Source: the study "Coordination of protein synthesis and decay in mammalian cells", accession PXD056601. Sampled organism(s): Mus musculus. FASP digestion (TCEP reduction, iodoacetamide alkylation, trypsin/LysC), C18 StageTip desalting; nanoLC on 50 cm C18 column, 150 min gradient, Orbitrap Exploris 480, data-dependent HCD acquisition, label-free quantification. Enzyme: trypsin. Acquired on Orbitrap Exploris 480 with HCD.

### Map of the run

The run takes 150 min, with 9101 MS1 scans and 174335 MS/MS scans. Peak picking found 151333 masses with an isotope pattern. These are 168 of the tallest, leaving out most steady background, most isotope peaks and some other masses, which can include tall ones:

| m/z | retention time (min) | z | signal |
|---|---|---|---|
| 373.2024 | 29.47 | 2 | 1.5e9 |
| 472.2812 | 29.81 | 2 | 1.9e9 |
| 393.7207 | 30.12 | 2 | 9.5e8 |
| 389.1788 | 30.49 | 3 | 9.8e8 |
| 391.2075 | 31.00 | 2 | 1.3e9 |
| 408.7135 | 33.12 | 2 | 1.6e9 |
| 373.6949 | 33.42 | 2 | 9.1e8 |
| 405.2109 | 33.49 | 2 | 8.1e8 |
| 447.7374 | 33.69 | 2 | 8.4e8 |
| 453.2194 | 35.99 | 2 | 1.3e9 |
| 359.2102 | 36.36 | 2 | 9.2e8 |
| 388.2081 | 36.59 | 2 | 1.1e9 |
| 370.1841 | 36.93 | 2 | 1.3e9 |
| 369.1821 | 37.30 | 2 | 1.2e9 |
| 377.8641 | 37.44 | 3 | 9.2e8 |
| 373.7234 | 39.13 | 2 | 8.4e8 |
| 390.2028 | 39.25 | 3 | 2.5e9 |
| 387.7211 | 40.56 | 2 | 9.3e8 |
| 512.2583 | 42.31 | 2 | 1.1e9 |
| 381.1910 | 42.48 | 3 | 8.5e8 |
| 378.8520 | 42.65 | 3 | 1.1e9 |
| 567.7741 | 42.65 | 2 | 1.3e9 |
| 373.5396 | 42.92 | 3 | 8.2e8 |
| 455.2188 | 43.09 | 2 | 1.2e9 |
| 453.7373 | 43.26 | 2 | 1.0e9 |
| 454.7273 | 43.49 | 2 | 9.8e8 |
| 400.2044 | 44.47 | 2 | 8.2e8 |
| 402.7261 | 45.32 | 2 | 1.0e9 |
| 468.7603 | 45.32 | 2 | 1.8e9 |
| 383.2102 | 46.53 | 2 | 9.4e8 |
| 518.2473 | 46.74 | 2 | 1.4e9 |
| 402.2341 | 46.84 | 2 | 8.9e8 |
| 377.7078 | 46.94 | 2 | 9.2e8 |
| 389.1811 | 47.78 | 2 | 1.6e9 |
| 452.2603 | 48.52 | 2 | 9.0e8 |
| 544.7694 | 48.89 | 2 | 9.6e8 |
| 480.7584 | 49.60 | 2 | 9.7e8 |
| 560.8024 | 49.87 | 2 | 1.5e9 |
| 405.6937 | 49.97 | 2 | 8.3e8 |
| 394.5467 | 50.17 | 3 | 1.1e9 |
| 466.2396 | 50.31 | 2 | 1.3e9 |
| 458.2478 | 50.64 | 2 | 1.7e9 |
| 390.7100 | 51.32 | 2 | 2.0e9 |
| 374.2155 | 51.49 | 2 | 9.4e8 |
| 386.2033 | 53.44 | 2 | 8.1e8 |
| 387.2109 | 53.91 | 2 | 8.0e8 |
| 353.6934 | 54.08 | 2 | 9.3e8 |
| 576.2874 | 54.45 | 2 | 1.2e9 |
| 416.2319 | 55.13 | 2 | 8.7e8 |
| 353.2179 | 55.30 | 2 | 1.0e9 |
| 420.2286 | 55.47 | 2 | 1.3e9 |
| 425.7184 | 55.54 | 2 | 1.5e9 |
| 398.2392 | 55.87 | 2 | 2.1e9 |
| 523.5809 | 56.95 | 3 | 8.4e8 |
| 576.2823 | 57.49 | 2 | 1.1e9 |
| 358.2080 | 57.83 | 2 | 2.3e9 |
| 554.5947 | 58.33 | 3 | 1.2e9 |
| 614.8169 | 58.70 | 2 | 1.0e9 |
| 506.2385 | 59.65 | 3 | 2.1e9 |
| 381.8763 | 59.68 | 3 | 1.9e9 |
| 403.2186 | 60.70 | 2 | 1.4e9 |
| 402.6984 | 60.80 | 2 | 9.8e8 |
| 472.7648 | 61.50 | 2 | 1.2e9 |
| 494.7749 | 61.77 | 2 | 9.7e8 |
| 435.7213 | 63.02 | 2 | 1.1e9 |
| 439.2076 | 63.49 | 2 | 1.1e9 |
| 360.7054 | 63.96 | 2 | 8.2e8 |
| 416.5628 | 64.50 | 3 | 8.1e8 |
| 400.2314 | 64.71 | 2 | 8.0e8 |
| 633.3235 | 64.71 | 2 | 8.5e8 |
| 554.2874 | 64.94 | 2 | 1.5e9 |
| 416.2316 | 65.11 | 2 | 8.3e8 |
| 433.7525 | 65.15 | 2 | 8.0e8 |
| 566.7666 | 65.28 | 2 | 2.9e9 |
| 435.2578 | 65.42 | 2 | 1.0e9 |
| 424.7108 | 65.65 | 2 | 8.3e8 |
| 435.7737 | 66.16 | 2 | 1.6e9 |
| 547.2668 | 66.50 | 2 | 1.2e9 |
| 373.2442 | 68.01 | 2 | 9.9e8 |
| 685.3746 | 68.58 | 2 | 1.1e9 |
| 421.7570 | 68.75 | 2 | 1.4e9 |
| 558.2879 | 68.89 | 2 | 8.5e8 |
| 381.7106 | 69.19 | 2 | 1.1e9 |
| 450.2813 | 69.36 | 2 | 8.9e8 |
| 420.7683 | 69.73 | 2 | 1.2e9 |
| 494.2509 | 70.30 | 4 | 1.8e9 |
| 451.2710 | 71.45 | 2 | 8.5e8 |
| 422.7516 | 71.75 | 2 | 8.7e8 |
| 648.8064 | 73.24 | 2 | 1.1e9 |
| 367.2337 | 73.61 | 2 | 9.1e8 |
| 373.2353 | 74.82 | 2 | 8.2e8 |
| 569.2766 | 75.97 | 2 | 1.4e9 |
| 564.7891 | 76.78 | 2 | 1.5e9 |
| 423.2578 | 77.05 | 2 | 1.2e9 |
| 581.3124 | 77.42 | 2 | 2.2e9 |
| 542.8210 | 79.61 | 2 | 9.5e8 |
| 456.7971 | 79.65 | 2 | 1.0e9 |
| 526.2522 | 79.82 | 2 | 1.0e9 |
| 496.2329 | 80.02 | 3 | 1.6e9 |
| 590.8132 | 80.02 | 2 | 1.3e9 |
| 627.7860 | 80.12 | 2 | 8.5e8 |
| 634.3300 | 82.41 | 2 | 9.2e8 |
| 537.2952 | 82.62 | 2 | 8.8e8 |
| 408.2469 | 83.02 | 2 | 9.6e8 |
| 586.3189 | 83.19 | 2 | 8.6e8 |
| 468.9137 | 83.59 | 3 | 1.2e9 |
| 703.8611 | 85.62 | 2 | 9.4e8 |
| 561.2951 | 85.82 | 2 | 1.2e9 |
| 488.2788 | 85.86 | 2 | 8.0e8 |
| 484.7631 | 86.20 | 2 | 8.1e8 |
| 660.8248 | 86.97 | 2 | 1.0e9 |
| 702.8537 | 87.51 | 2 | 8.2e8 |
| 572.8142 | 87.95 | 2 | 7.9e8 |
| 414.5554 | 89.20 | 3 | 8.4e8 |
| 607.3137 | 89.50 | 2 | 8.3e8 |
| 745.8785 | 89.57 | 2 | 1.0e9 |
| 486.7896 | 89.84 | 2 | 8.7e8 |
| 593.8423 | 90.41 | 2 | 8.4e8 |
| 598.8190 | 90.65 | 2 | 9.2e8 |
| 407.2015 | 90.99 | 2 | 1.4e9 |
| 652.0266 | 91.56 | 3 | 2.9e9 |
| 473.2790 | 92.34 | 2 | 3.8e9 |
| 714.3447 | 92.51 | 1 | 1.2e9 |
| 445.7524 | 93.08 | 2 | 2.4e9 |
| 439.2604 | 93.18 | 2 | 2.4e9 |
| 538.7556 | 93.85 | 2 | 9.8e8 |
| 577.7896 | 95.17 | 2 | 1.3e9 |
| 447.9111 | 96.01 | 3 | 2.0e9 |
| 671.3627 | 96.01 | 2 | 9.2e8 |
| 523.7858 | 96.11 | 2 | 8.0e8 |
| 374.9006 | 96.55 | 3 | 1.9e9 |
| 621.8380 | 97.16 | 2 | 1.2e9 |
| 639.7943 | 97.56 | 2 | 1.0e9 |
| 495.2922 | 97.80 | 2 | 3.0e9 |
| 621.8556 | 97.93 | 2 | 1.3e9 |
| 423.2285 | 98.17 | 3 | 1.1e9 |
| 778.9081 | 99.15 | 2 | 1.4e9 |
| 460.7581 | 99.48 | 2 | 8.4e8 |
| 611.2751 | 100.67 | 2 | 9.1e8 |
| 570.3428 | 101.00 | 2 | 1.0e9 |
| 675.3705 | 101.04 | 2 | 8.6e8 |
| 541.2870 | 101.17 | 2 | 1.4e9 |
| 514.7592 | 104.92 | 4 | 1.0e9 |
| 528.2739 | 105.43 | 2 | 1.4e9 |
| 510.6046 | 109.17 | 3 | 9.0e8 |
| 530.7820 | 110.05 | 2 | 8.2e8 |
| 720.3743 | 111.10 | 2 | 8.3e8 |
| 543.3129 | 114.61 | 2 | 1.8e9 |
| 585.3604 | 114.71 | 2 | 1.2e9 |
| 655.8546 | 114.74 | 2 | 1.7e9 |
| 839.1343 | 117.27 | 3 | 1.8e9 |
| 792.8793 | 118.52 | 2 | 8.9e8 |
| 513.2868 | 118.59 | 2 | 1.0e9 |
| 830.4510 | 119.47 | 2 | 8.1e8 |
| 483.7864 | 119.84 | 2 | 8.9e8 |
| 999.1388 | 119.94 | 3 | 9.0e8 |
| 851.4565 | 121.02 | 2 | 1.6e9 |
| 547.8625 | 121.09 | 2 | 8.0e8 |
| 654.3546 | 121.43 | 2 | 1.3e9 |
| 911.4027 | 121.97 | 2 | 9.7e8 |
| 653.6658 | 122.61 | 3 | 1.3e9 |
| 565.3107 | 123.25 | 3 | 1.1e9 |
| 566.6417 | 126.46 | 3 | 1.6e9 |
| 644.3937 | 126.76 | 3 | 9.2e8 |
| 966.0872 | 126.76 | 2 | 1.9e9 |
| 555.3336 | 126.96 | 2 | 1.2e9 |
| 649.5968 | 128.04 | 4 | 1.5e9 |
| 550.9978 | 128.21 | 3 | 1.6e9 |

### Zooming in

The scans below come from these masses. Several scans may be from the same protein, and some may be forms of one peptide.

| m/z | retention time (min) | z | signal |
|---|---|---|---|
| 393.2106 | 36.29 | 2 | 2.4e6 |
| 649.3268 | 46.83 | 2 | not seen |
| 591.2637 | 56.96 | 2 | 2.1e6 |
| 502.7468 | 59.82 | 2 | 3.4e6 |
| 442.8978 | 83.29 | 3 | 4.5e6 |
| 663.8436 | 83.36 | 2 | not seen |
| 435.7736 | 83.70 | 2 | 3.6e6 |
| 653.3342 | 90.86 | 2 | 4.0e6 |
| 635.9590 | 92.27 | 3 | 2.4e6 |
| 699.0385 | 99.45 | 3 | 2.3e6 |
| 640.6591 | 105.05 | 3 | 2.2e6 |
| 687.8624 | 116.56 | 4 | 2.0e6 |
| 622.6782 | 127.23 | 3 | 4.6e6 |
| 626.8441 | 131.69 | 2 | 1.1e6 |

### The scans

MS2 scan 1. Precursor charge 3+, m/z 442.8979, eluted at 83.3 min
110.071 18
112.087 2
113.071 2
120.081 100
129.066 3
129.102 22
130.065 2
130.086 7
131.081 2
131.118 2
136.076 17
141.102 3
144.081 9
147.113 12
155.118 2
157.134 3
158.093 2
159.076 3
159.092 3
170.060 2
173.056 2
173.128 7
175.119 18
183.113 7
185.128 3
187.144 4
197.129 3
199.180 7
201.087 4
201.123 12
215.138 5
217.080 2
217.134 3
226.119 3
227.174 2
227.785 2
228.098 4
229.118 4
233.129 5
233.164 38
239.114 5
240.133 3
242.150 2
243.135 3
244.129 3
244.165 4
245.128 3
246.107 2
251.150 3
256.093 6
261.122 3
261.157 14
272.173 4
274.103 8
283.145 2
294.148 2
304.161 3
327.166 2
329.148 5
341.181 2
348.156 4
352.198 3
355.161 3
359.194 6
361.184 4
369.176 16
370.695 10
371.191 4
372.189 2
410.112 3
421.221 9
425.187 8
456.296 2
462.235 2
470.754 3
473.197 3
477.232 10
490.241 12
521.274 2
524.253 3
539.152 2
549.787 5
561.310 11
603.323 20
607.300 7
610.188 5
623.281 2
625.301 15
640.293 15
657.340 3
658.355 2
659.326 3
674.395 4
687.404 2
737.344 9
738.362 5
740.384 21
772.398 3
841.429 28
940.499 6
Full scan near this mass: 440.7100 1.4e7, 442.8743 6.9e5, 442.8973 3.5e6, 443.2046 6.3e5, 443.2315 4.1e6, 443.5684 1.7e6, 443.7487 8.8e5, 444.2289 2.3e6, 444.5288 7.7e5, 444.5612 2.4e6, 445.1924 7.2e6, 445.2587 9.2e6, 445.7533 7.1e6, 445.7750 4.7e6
Candidates, best first:
1. IDGTVTHLWER 99%
From: DNA excision repair protein ERCC-6-like (Ercc6l, Q8BHK9)
Marked peaks:
  110.071 imm(H)
  112.087 imm(R-NH3)
  158.093 y(1)-NH3
  159.092 imm(W)
  175.119 y(1)
  201.123 a(2)
  229.118 b(2)
  256.093 internal-DGT-H2O
  274.103 internal-DGT
  304.161 y(2)
  352.198 internal-THL
  359.194 internal-GTVT
  369.176 b(4)-H2O
  370.695 y(5)++
  421.221 y(6)++
  462.235 y(7)-NH3++
  470.754 y(7)++
  490.241 y(3)
  521.274 y(8)++
  549.787 y(9)++
  603.323 y(4)
  607.300 y(10)++
  740.384 y(5)
  841.429 y(6)
  940.499 y(7)

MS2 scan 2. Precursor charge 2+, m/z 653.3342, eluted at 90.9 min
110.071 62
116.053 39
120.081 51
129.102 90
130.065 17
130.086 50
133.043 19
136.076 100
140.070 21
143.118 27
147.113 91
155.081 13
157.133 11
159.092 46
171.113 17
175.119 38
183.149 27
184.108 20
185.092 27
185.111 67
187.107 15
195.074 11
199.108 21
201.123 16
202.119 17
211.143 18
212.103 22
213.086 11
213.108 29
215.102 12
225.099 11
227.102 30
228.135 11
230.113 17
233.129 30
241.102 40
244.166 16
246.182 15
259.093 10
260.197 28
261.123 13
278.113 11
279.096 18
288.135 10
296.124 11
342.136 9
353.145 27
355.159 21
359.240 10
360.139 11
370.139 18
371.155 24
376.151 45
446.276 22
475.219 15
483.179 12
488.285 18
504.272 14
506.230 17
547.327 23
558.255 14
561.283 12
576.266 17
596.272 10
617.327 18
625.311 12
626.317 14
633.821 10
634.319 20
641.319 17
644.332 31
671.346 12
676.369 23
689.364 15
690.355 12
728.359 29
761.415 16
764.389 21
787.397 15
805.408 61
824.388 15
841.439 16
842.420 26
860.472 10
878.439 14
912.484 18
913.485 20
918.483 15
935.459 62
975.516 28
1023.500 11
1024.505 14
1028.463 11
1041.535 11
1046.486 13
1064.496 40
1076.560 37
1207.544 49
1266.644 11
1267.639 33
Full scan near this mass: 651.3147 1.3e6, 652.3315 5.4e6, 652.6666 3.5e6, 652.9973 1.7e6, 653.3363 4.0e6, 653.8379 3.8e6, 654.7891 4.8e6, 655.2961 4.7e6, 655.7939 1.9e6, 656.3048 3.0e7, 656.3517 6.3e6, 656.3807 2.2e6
Candidates, best first:
1. QTTGIEETWLK 99%
From: DNA excision repair protein ERCC-6-like (Ercc6l, Q8BHK9)
Marked peaks:
  129.102 y(1)-H2O
  130.086 y(1)-NH3
  147.113 y(1)
  159.092 imm(W)
  202.119 a(2)
  212.103 b(2)-H2O
  213.086 b(2)-NH3
  230.113 b(2)
  260.197 y(2)
  360.139 internal-EET
  371.155 b(4)-NH3
  446.276 y(3)
  547.327 y(4)
  644.332 prec-H2O++
  676.369 y(5)
  787.397 y(6)-H2O
  805.408 y(6)
  918.483 y(7)
  975.516 y(8)
  1028.463 b(9)-H2O
  1046.486 b(9)
  1076.560 y(9)

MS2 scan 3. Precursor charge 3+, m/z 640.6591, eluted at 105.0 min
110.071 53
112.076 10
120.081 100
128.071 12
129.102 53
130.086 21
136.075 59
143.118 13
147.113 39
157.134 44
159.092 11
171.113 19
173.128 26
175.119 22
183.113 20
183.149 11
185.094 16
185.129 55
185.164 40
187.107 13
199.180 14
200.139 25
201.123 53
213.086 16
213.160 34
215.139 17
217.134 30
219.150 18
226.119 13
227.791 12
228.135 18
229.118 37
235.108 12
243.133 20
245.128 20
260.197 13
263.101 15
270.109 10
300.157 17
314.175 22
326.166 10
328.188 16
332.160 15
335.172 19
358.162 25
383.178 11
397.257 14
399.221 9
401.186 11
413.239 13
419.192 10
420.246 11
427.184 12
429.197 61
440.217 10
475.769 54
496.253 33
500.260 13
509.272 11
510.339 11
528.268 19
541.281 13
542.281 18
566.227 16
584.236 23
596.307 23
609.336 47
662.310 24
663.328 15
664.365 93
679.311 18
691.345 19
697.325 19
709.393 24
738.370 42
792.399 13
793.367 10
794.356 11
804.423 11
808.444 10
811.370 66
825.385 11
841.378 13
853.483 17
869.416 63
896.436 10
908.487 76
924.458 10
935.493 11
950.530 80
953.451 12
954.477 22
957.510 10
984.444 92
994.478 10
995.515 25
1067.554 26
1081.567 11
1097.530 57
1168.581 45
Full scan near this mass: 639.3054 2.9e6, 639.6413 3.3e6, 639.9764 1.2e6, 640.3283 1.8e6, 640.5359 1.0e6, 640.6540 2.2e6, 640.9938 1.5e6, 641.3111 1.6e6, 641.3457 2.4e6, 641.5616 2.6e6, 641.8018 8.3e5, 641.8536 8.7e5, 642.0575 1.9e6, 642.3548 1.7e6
Candidates, best first:
1. GSHTNSINISPFPFSSVK via the M+1 peak 90%
From: DNA excision repair protein ERCC-6-like (Ercc6l, Q8BHK9)
Marked peaks:
  110.071 imm(H)
  120.081 imm(F)
  129.102 y(1)-H2O
  130.086 y(1)-NH3
  147.113 y(1)
  332.160 internal-SPF
  419.192 internal-PFSS
  420.246 y(4)
  566.227 b(6)-H2O
  664.365 y(6)
  679.311 b(7)-H2O
  697.325 b(7)
  811.370 b(8)
  908.487 y(8)
  924.458 b(9)
  995.515 y(9)

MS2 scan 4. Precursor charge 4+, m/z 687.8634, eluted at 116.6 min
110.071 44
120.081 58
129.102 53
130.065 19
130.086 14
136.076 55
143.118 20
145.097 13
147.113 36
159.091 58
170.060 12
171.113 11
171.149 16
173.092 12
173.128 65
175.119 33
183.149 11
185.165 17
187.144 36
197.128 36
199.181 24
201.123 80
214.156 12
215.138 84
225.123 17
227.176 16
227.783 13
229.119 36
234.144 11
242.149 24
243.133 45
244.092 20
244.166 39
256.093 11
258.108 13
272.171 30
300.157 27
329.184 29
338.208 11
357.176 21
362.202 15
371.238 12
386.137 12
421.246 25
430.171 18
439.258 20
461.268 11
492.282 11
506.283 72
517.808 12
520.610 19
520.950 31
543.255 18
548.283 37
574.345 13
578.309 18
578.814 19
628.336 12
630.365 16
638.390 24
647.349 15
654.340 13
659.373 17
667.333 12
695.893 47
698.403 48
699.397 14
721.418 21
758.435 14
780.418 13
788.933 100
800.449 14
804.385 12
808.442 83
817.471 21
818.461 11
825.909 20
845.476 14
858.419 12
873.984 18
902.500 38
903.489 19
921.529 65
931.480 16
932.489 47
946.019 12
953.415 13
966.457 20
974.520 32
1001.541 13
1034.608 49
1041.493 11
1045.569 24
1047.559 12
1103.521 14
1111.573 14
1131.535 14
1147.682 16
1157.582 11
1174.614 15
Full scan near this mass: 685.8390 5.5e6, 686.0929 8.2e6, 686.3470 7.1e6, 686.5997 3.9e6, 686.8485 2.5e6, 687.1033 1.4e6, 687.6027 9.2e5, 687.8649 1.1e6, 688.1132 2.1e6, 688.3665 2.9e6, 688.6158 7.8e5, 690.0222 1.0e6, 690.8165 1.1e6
Candidates, best first:
1. ELLTAGSEGSGGIWDQLLISSKPHPR 99%
From: NOP protein chaperone 1 (Nopchap1, Q9CX66)
Marked peaks:
  110.071 imm(H)
  159.091 imm(W)
  175.119 y(1)
  215.138 a(2)
  225.123 b(2)-H2O
  243.133 b(2)
  272.171 y(2)
  338.208 b(3)-H2O
  357.176 internal-DQL
  430.171 internal-WDQ
  439.258 b(4)-H2O
  461.268 y(8)++
  506.283 y(4)
  517.808 y(9)++
  543.255 internal-IWDQ
  574.345 y(10)++
  654.340 b(7)-H2O
  695.893 y(12)++
  721.418 y(6)
  780.418 y(13)-NH3++
  788.933 y(13)++
  808.442 y(7)
  845.476 y(14)++
  858.419 b(9)
  873.984 y(15)++
  902.500 y(16)++
  921.529 y(8)
  946.019 y(17)++
  974.520 y(18)++
  1034.608 y(9)
  1041.493 b(12)-H2O
  1147.682 y(10)

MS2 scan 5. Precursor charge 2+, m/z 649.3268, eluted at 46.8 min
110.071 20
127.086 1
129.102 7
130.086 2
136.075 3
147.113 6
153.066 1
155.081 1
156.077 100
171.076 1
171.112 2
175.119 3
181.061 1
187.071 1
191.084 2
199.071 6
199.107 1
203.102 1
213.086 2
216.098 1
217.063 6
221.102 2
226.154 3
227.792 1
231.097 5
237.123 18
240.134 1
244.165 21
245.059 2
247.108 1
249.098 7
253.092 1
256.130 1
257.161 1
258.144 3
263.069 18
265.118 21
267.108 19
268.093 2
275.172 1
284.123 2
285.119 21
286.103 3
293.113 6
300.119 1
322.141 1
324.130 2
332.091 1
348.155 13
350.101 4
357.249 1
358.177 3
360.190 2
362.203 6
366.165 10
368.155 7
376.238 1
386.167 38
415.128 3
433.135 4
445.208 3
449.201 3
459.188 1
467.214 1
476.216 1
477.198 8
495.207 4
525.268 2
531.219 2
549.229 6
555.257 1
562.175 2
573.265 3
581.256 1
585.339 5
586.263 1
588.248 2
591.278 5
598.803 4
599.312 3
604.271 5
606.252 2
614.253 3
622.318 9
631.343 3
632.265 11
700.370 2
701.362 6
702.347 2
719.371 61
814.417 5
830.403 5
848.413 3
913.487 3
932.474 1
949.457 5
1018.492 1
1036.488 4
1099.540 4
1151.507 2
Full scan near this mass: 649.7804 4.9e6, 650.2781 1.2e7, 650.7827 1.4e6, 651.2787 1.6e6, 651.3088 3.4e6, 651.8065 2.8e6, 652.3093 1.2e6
Candidates, best first:
1. TPGEVNTSLHSR 90%
From: DNA excision repair protein ERCC-6-like (Ercc6l, Q8BHK9)
Marked peaks:
  110.071 imm(H)
  171.112 a(2)
  175.119 y(1)
  199.107 b(2)
  256.130 b(3)
  581.256 b(6)-NH3
  598.803 y(11)++
  700.370 y(6)
  814.417 y(7)
  913.487 y(8)
  1018.492 b(10)-H2O
  1036.488 b(10)
  1099.540 y(10)
Another precursor seems to contribute: M(ox)DSTEPPYSQK (2+), giving y(1) 147.113, b(2) 263.069, y(2) 275.172, b(3) 350.101, y(3) 362.203, y(4) 525.268, y(5) 622.318, y(6) 719.371, y(7) 848.413, y(8) 949.457

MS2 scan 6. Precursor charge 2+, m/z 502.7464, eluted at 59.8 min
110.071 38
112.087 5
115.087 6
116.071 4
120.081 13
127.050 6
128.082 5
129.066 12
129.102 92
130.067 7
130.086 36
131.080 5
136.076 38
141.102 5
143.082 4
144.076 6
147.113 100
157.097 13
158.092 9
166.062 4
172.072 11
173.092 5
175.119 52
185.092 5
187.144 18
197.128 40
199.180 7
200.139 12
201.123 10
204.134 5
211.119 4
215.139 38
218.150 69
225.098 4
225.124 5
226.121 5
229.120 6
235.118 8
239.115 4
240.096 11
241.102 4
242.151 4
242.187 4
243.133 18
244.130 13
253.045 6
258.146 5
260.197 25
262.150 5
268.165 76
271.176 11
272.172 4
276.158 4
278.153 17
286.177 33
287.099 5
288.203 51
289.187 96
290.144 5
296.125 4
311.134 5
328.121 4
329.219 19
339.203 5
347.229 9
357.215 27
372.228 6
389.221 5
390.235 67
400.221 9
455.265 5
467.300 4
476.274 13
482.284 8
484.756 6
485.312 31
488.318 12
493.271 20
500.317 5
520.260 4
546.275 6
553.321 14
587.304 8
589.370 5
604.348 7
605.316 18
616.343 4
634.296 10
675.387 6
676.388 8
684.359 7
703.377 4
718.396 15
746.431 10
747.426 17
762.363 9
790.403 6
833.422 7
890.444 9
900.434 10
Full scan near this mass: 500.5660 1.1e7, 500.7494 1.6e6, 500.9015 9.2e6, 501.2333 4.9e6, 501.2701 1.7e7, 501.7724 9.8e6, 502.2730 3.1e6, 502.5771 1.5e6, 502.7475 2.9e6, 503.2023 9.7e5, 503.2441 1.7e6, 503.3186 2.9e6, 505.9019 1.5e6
Candidates, best first:
1. NGDLEESLK 99%
From: DNA excision repair protein ERCC-6-like (Ercc6l, Q8BHK9)
Marked peaks:
  129.102 y(1)-H2O
  130.086 y(1)-NH3
  144.076 a(2)
  147.113 y(1)
  172.072 b(2)
  242.187 y(2)-H2O
  260.197 y(2)
  287.099 b(3)
  329.219 y(3)-H2O
  347.229 y(3)
  476.274 y(4)
  587.304 y(5)-H2O
  605.316 y(5)
  718.396 y(6)
  833.422 y(7)
  890.444 y(8)

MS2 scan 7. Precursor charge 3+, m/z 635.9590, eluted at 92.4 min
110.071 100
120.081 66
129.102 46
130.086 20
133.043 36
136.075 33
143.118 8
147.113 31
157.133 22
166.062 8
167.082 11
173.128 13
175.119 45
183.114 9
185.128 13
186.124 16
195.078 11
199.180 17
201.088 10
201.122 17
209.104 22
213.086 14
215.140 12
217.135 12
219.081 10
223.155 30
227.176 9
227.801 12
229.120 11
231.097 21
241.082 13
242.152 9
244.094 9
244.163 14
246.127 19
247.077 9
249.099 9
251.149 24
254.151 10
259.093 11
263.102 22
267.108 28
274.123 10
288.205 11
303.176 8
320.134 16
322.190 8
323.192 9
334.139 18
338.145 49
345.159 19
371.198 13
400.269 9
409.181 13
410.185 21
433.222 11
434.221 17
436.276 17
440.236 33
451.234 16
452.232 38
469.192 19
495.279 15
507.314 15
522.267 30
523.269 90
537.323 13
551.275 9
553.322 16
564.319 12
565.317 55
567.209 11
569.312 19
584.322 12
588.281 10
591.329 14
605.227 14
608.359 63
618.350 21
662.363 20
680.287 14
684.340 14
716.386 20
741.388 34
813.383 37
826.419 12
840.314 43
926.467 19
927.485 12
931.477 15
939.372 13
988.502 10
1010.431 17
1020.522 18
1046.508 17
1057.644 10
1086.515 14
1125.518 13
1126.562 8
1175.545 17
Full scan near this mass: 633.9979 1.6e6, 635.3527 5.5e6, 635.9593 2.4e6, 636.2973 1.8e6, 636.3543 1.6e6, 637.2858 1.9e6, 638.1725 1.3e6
Candidates, best first:
1. EELDMLEDSQYIHQR 99%
From: DNA excision repair protein ERCC-6-like (Ercc6l, Q8BHK9)
Marked peaks:
  110.071 imm(H)
  136.075 imm(Y)
  175.119 y(1)
  231.097 a(2)
  241.082 b(2)-H2O
  259.093 b(2)
  303.176 y(2)
  440.236 y(3)
  469.192 b(4)-H2O
  553.322 y(4)
  588.281 y(9)++
  716.386 y(5)
  931.477 y(7)
  1046.508 y(8)
  1175.545 y(9)

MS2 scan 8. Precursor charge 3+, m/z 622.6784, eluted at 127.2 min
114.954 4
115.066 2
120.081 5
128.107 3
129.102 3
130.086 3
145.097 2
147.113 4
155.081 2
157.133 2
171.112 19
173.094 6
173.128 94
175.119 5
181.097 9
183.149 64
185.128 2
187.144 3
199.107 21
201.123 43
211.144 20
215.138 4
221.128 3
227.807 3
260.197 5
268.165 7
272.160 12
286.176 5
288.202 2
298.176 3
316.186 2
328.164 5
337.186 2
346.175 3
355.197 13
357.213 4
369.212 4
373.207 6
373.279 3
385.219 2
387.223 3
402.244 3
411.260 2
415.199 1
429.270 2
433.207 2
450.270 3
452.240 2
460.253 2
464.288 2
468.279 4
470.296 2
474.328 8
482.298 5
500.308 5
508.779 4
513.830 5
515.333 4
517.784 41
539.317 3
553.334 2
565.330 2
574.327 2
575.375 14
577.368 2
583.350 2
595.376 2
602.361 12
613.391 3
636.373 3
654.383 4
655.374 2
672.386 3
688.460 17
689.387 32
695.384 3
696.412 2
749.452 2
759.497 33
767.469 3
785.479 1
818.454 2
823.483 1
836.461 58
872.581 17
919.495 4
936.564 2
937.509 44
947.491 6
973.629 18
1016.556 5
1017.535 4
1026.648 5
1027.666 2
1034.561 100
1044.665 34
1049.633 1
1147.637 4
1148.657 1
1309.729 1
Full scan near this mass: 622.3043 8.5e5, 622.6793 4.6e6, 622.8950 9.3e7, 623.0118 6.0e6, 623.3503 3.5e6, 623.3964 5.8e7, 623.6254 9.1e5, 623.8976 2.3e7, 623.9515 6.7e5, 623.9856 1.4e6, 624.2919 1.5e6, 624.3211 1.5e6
Candidates, best first:
1. ISENLMEIIKPYFLR 99%
From: DNA excision repair protein ERCC-6-like (Ercc6l, Q8BHK9)
Marked peaks:
  120.081 imm(F)
  173.128 a(2)
  175.119 y(1)
  201.123 b(2)
  288.202 y(2)
  655.374 y(10)++
  695.384 y(5)
  823.483 y(6)
  936.564 y(7)
  1049.633 y(8)
  1309.729 y(10)
Another precursor seems to contribute: SIATLAITTLLK (2+), giving y(1) 147.113, y(2) 260.197, b(3) 272.160, b(4) 373.207, y(3) 373.279, y(4) 474.328, y(5) 575.375, y(6) 688.460, y(7) 759.497, y(8) 872.581, y(9) 973.629, y(10) 1044.665

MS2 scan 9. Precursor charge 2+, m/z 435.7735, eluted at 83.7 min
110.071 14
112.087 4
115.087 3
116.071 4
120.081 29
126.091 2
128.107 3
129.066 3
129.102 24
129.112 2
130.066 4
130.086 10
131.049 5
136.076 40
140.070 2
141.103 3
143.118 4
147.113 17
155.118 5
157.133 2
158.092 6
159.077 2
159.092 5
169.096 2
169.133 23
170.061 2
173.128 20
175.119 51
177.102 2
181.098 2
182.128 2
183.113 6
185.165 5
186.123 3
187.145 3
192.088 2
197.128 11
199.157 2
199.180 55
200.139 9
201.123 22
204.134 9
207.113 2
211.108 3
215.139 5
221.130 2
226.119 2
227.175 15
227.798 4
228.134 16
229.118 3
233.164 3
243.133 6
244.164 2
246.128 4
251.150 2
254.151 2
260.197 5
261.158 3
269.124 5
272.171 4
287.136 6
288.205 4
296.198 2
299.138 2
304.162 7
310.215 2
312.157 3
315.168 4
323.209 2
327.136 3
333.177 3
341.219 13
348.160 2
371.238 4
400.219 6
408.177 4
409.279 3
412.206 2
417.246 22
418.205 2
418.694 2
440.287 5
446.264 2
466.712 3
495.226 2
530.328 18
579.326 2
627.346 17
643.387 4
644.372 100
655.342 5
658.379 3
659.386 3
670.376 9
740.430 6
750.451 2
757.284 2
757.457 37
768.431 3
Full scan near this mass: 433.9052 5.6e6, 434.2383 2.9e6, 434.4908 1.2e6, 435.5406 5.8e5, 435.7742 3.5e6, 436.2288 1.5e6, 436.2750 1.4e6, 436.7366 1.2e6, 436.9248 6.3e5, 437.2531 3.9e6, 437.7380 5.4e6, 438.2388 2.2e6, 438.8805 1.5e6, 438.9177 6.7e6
Candidates, best first:
1. ILNIIER 98%
From: DNA excision repair protein ERCC-6-like (Ercc6l, Q8BHK9)
Marked peaks:
  112.087 imm(R-NH3)
  129.112 imm(R)
  158.092 y(1)-NH3
  175.119 y(1)
  199.180 a(2)
  200.139 internal-LN-CO
  215.139 internal-IE-CO
  227.175 b(2)
  228.134 internal-LN
  243.133 internal-IE
  287.136 y(2)-NH3
  304.162 y(2)
  323.209 b(3)-H2O
  341.219 b(3)
  400.219 y(3)-NH3
  417.246 y(3)
  530.328 y(4)
  627.346 y(5)-NH3
  644.372 y(5)
  740.430 y(6)-NH3
  757.457 y(6)

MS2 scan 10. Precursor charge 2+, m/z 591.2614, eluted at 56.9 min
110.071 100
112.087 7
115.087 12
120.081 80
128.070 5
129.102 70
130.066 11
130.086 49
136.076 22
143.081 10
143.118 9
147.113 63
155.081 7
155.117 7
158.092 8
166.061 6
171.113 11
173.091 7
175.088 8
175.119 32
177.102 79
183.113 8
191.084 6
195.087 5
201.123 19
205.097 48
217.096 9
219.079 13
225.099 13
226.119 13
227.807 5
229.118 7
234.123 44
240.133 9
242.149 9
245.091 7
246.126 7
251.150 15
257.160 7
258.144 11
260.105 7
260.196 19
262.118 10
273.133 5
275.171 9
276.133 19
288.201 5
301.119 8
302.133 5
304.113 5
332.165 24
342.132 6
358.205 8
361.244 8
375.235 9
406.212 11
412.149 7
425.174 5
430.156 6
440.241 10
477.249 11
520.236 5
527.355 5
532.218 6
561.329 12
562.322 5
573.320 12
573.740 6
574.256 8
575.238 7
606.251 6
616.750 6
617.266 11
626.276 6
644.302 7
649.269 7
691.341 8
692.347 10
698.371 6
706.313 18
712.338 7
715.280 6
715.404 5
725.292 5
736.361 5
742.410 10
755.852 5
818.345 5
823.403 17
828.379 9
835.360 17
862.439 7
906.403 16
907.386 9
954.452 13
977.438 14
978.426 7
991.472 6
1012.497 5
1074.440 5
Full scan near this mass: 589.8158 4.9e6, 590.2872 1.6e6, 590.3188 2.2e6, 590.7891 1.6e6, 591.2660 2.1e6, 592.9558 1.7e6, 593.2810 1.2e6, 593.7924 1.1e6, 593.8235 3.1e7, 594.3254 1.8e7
Candidates, best first:
1. GFAAENDAMQK 90%
From: DNA excision repair protein ERCC-6-like (Ercc6l, Q8BHK9)
Marked peaks:
  120.081 imm(F)
  129.102 y(1)-H2O
  130.086 y(1)-NH3
  147.113 y(1)
  177.102 a(2)
  205.097 b(2)
  257.160 y(2)-H2O
  258.144 y(2)-NH3
  275.171 y(2)
  276.133 b(3)
  406.212 y(3)
  430.156 internal-AEND
  477.249 y(4)
  706.313 y(6)
  835.360 y(7)
  906.403 y(8)
  977.438 y(9)

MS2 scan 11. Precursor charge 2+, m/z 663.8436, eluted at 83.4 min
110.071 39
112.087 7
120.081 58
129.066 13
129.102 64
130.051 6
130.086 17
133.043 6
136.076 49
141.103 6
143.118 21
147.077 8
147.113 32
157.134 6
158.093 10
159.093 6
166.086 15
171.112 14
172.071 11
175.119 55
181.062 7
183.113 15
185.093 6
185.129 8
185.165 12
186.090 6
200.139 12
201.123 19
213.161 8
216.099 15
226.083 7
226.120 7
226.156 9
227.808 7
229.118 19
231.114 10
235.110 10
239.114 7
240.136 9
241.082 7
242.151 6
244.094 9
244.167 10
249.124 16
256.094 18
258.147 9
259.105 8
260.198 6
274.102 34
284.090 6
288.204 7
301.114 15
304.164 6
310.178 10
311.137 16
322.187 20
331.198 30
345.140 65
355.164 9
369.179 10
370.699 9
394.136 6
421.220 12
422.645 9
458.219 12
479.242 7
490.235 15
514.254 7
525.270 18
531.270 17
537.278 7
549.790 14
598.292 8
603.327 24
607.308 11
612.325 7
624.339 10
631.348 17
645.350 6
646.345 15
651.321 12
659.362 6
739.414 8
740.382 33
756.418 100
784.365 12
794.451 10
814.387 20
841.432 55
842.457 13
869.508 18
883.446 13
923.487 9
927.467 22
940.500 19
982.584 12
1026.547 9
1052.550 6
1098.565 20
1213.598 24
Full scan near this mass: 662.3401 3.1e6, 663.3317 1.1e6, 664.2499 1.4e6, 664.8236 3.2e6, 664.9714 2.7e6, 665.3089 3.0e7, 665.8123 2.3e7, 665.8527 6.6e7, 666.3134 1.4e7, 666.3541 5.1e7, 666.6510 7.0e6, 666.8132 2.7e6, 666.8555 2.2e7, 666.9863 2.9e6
Same neutral mass as scan 1, at another charge and at about the same time. Recurring here: scan 1's y(4), y(5), y(5)++, y(6), y(6)++, y(7), y(9)++ and y(10)++.
Candidates, best first:
1. IDGTVTHLWER 99%
From: DNA excision repair protein ERCC-6-like (Ercc6l, Q8BHK9)
Marked peaks:
  110.071 imm(H)
  112.087 imm(R-NH3)
  158.093 y(1)-NH3
  159.093 imm(W)
  175.119 y(1)
  201.123 a(2)
  229.118 b(2)
  256.094 internal-DGT-H2O
  258.147 a(3)
  274.102 internal-DGT
  304.164 y(2)
  369.179 b(4)-H2O
  370.699 y(5)++
  421.220 y(6)++
  490.235 y(3)
  549.790 y(9)++
  598.292 y(10)-H2O++
  603.327 y(4)
  607.308 y(10)++
  740.382 y(5)
  841.432 y(6)
  923.487 y(7)-NH3
  940.500 y(7)
  1098.565 y(9)
  1213.598 y(10)
Another precursor seems to contribute: GNEVLYNGFTGR (2+), giving b(2) 172.071, b(3) 301.114, y(5) 537.278, y(6) 651.321, y(7) 814.387, y(8) 927.467

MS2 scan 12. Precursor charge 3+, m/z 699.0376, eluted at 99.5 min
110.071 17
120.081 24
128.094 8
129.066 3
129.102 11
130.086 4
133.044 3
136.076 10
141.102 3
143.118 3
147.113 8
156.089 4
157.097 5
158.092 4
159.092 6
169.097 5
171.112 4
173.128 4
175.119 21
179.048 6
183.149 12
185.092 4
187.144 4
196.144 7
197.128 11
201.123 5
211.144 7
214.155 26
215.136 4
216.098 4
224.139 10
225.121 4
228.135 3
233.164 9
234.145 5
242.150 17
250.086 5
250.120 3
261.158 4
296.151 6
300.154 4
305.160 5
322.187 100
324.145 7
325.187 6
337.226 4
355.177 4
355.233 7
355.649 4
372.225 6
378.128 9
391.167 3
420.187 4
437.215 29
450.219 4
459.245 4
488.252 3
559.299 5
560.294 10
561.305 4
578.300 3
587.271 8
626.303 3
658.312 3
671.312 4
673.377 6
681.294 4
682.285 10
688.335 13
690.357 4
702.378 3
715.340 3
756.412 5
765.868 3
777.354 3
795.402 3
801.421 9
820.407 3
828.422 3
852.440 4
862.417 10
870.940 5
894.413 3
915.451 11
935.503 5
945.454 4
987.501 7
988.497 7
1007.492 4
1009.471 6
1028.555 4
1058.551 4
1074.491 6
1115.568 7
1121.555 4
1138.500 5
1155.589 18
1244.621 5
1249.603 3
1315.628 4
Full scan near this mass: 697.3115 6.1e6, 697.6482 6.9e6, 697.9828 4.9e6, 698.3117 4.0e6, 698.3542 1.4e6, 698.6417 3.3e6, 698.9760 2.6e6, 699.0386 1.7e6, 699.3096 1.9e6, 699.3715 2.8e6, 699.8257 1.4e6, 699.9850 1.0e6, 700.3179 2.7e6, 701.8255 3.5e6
Candidates, best first:
1. QLIPLNTAESLSLQHSESK 99%
From: Bromodomain adjacent to zinc finger domain protein 1A (Baz1a, O88379)
Marked peaks:
  110.071 imm(H)
  129.102 y(1)-H2O
  130.086 y(1)-NH3
  147.113 y(1)
  214.155 a(2)
  224.139 b(2)-H2O
  225.121 b(2)-NH3
  234.145 y(2)
  242.150 b(2)
  325.187 internal-PLN
  337.226 b(3)-H2O
  355.233 b(3)
  450.219 y(4)
  587.271 y(5)
  715.340 y(6)
  765.868 y(14)++
  828.422 y(7)
  862.417 y(16)-NH3++
  870.940 y(16)++
  915.451 y(8)
  1115.568 y(10)
  1244.621 y(11)
  1315.628 y(12)
Another precursor seems to contribute: PSQMEHAMETMM(ox)LTFHR (3+), giving y(1) 175.119, b(2) 185.092, y(3) 459.245, y(4) 560.294, y(5) 673.377, y(6) 820.407

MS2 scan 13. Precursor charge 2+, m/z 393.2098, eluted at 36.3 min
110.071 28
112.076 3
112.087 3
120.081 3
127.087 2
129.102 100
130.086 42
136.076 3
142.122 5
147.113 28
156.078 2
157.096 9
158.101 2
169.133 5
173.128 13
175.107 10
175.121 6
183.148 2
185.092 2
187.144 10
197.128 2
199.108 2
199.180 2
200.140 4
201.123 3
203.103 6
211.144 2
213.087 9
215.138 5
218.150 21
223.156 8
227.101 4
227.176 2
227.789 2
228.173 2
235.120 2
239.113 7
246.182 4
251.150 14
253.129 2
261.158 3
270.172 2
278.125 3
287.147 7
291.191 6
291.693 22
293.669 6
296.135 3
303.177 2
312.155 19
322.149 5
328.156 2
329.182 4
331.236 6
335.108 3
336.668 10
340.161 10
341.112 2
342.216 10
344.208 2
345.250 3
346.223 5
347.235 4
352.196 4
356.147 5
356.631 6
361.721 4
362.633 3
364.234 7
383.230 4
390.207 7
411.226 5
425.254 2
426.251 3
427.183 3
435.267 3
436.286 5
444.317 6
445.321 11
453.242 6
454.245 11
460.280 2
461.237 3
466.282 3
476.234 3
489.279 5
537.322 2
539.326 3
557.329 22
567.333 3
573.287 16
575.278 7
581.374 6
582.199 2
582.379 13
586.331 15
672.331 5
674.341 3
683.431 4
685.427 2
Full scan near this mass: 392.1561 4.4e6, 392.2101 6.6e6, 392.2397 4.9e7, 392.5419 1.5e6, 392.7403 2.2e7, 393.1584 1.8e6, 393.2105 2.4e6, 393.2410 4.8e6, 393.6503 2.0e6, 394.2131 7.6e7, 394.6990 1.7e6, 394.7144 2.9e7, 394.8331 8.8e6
Candidates, best first:
1. LPNAEGGK 65%
From: NOP protein chaperone 1 (Nopchap1, Q9CX66), if the peptide is right
Marked peaks:
  129.102 y(1)-H2O
  130.086 y(1)-NH3
  147.113 y(1)
  183.148 a(2)
  211.144 b(2)
  261.158 y(3)
  328.156 y(7)-NH3++
  336.668 y(7)++
  461.237 y(5)
  575.278 y(6)
  672.331 y(7)
Another precursor seems to contribute: TTHLIAK (2+), giving b(2) 203.103, y(2) 218.150, y(3) 331.236, b(3) 340.161, y(4) 444.317, y(5) 581.374

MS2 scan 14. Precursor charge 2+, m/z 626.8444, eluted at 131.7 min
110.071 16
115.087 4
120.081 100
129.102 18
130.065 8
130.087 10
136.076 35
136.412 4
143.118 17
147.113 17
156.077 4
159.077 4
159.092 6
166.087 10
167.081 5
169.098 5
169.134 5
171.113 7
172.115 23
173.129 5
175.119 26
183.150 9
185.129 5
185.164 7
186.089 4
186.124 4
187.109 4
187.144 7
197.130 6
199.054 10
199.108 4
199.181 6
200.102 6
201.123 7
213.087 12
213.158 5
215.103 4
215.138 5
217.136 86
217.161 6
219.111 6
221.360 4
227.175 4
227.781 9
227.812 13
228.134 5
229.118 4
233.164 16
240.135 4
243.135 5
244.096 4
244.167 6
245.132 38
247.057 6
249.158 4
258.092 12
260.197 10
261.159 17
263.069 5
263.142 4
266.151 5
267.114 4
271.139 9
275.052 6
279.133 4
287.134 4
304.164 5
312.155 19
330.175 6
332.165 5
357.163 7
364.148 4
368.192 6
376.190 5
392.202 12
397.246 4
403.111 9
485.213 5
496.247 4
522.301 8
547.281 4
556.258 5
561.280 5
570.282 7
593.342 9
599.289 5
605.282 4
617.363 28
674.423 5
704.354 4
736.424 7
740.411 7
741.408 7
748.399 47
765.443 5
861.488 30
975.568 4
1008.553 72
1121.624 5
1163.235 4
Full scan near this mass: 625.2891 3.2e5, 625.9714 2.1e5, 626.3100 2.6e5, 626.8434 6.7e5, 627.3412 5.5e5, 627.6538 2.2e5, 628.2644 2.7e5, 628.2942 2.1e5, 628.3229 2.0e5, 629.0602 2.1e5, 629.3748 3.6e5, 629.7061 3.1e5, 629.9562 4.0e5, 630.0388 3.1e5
Candidates, best first:
1. MIFLMSLLER 99%
From: DNA excision repair protein ERCC-6-like (Ercc6l, Q8BHK9)
Marked peaks:
  120.081 imm(F)
  173.129 internal-SL-CO
  175.119 y(1)
  199.181 internal-LL-CO
  201.123 internal-SL
  215.138 internal-LE-CO
  217.136 a(2)
  227.175 internal-LL
  233.164 internal-IF-CO
  243.135 internal-LE
  245.132 b(2)
  261.159 internal-IF
  287.134 y(2)-NH3
  304.164 y(2)
  332.165 internal-LMS
  392.202 b(3)
  617.363 y(5)
  748.399 y(6)
  861.488 y(7)
  1008.553 y(8)
  1121.624 y(9)

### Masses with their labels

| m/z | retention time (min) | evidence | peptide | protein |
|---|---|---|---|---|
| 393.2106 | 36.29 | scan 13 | LPNAEGGK (uncertain) | Nopchap1, if the peptide is right |
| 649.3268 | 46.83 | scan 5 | TPGEVNTSLHSR | Ercc6l |
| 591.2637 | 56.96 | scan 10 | GFAAENDAMQK | Ercc6l |
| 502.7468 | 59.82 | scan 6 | NGDLEESLK | Ercc6l |
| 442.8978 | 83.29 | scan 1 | IDGTVTHLWER | Ercc6l |
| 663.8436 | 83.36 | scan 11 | IDGTVTHLWER | Ercc6l |
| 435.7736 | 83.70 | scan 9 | ILNIIER | Ercc6l |
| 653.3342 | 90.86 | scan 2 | QTTGIEETWLK | Ercc6l |
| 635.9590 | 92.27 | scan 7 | EELDMLEDSQYIHQR | Ercc6l |
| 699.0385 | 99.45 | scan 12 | QLIPLNTAESLSLQHSESK | Baz1a |
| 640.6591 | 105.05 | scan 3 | GSHTNSINISPFPFSSVK via the M+1 peak | Ercc6l |
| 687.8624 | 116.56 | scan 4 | ELLTAGSEGSGGIWDQLLISSKPHPR | Nopchap1 |
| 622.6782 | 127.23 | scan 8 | ISENLMEIIKPYFLR | Ercc6l |
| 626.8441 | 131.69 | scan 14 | MIFLMSLLER | Ercc6l |

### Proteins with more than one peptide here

- Scans 1, 2, 3, 5, 6, 7, 8, 9, 10, 11 and 14: 10 peptides of DNA excision repair protein ERCC-6-like (Ercc6l, Q8BHK9). These scans cover residues 34-42, 314-328, 465-474, 491-497, 509-519, 689-703, 722-732, 836-846, 1034-1051 and 1073-1084 of its 1240 residues.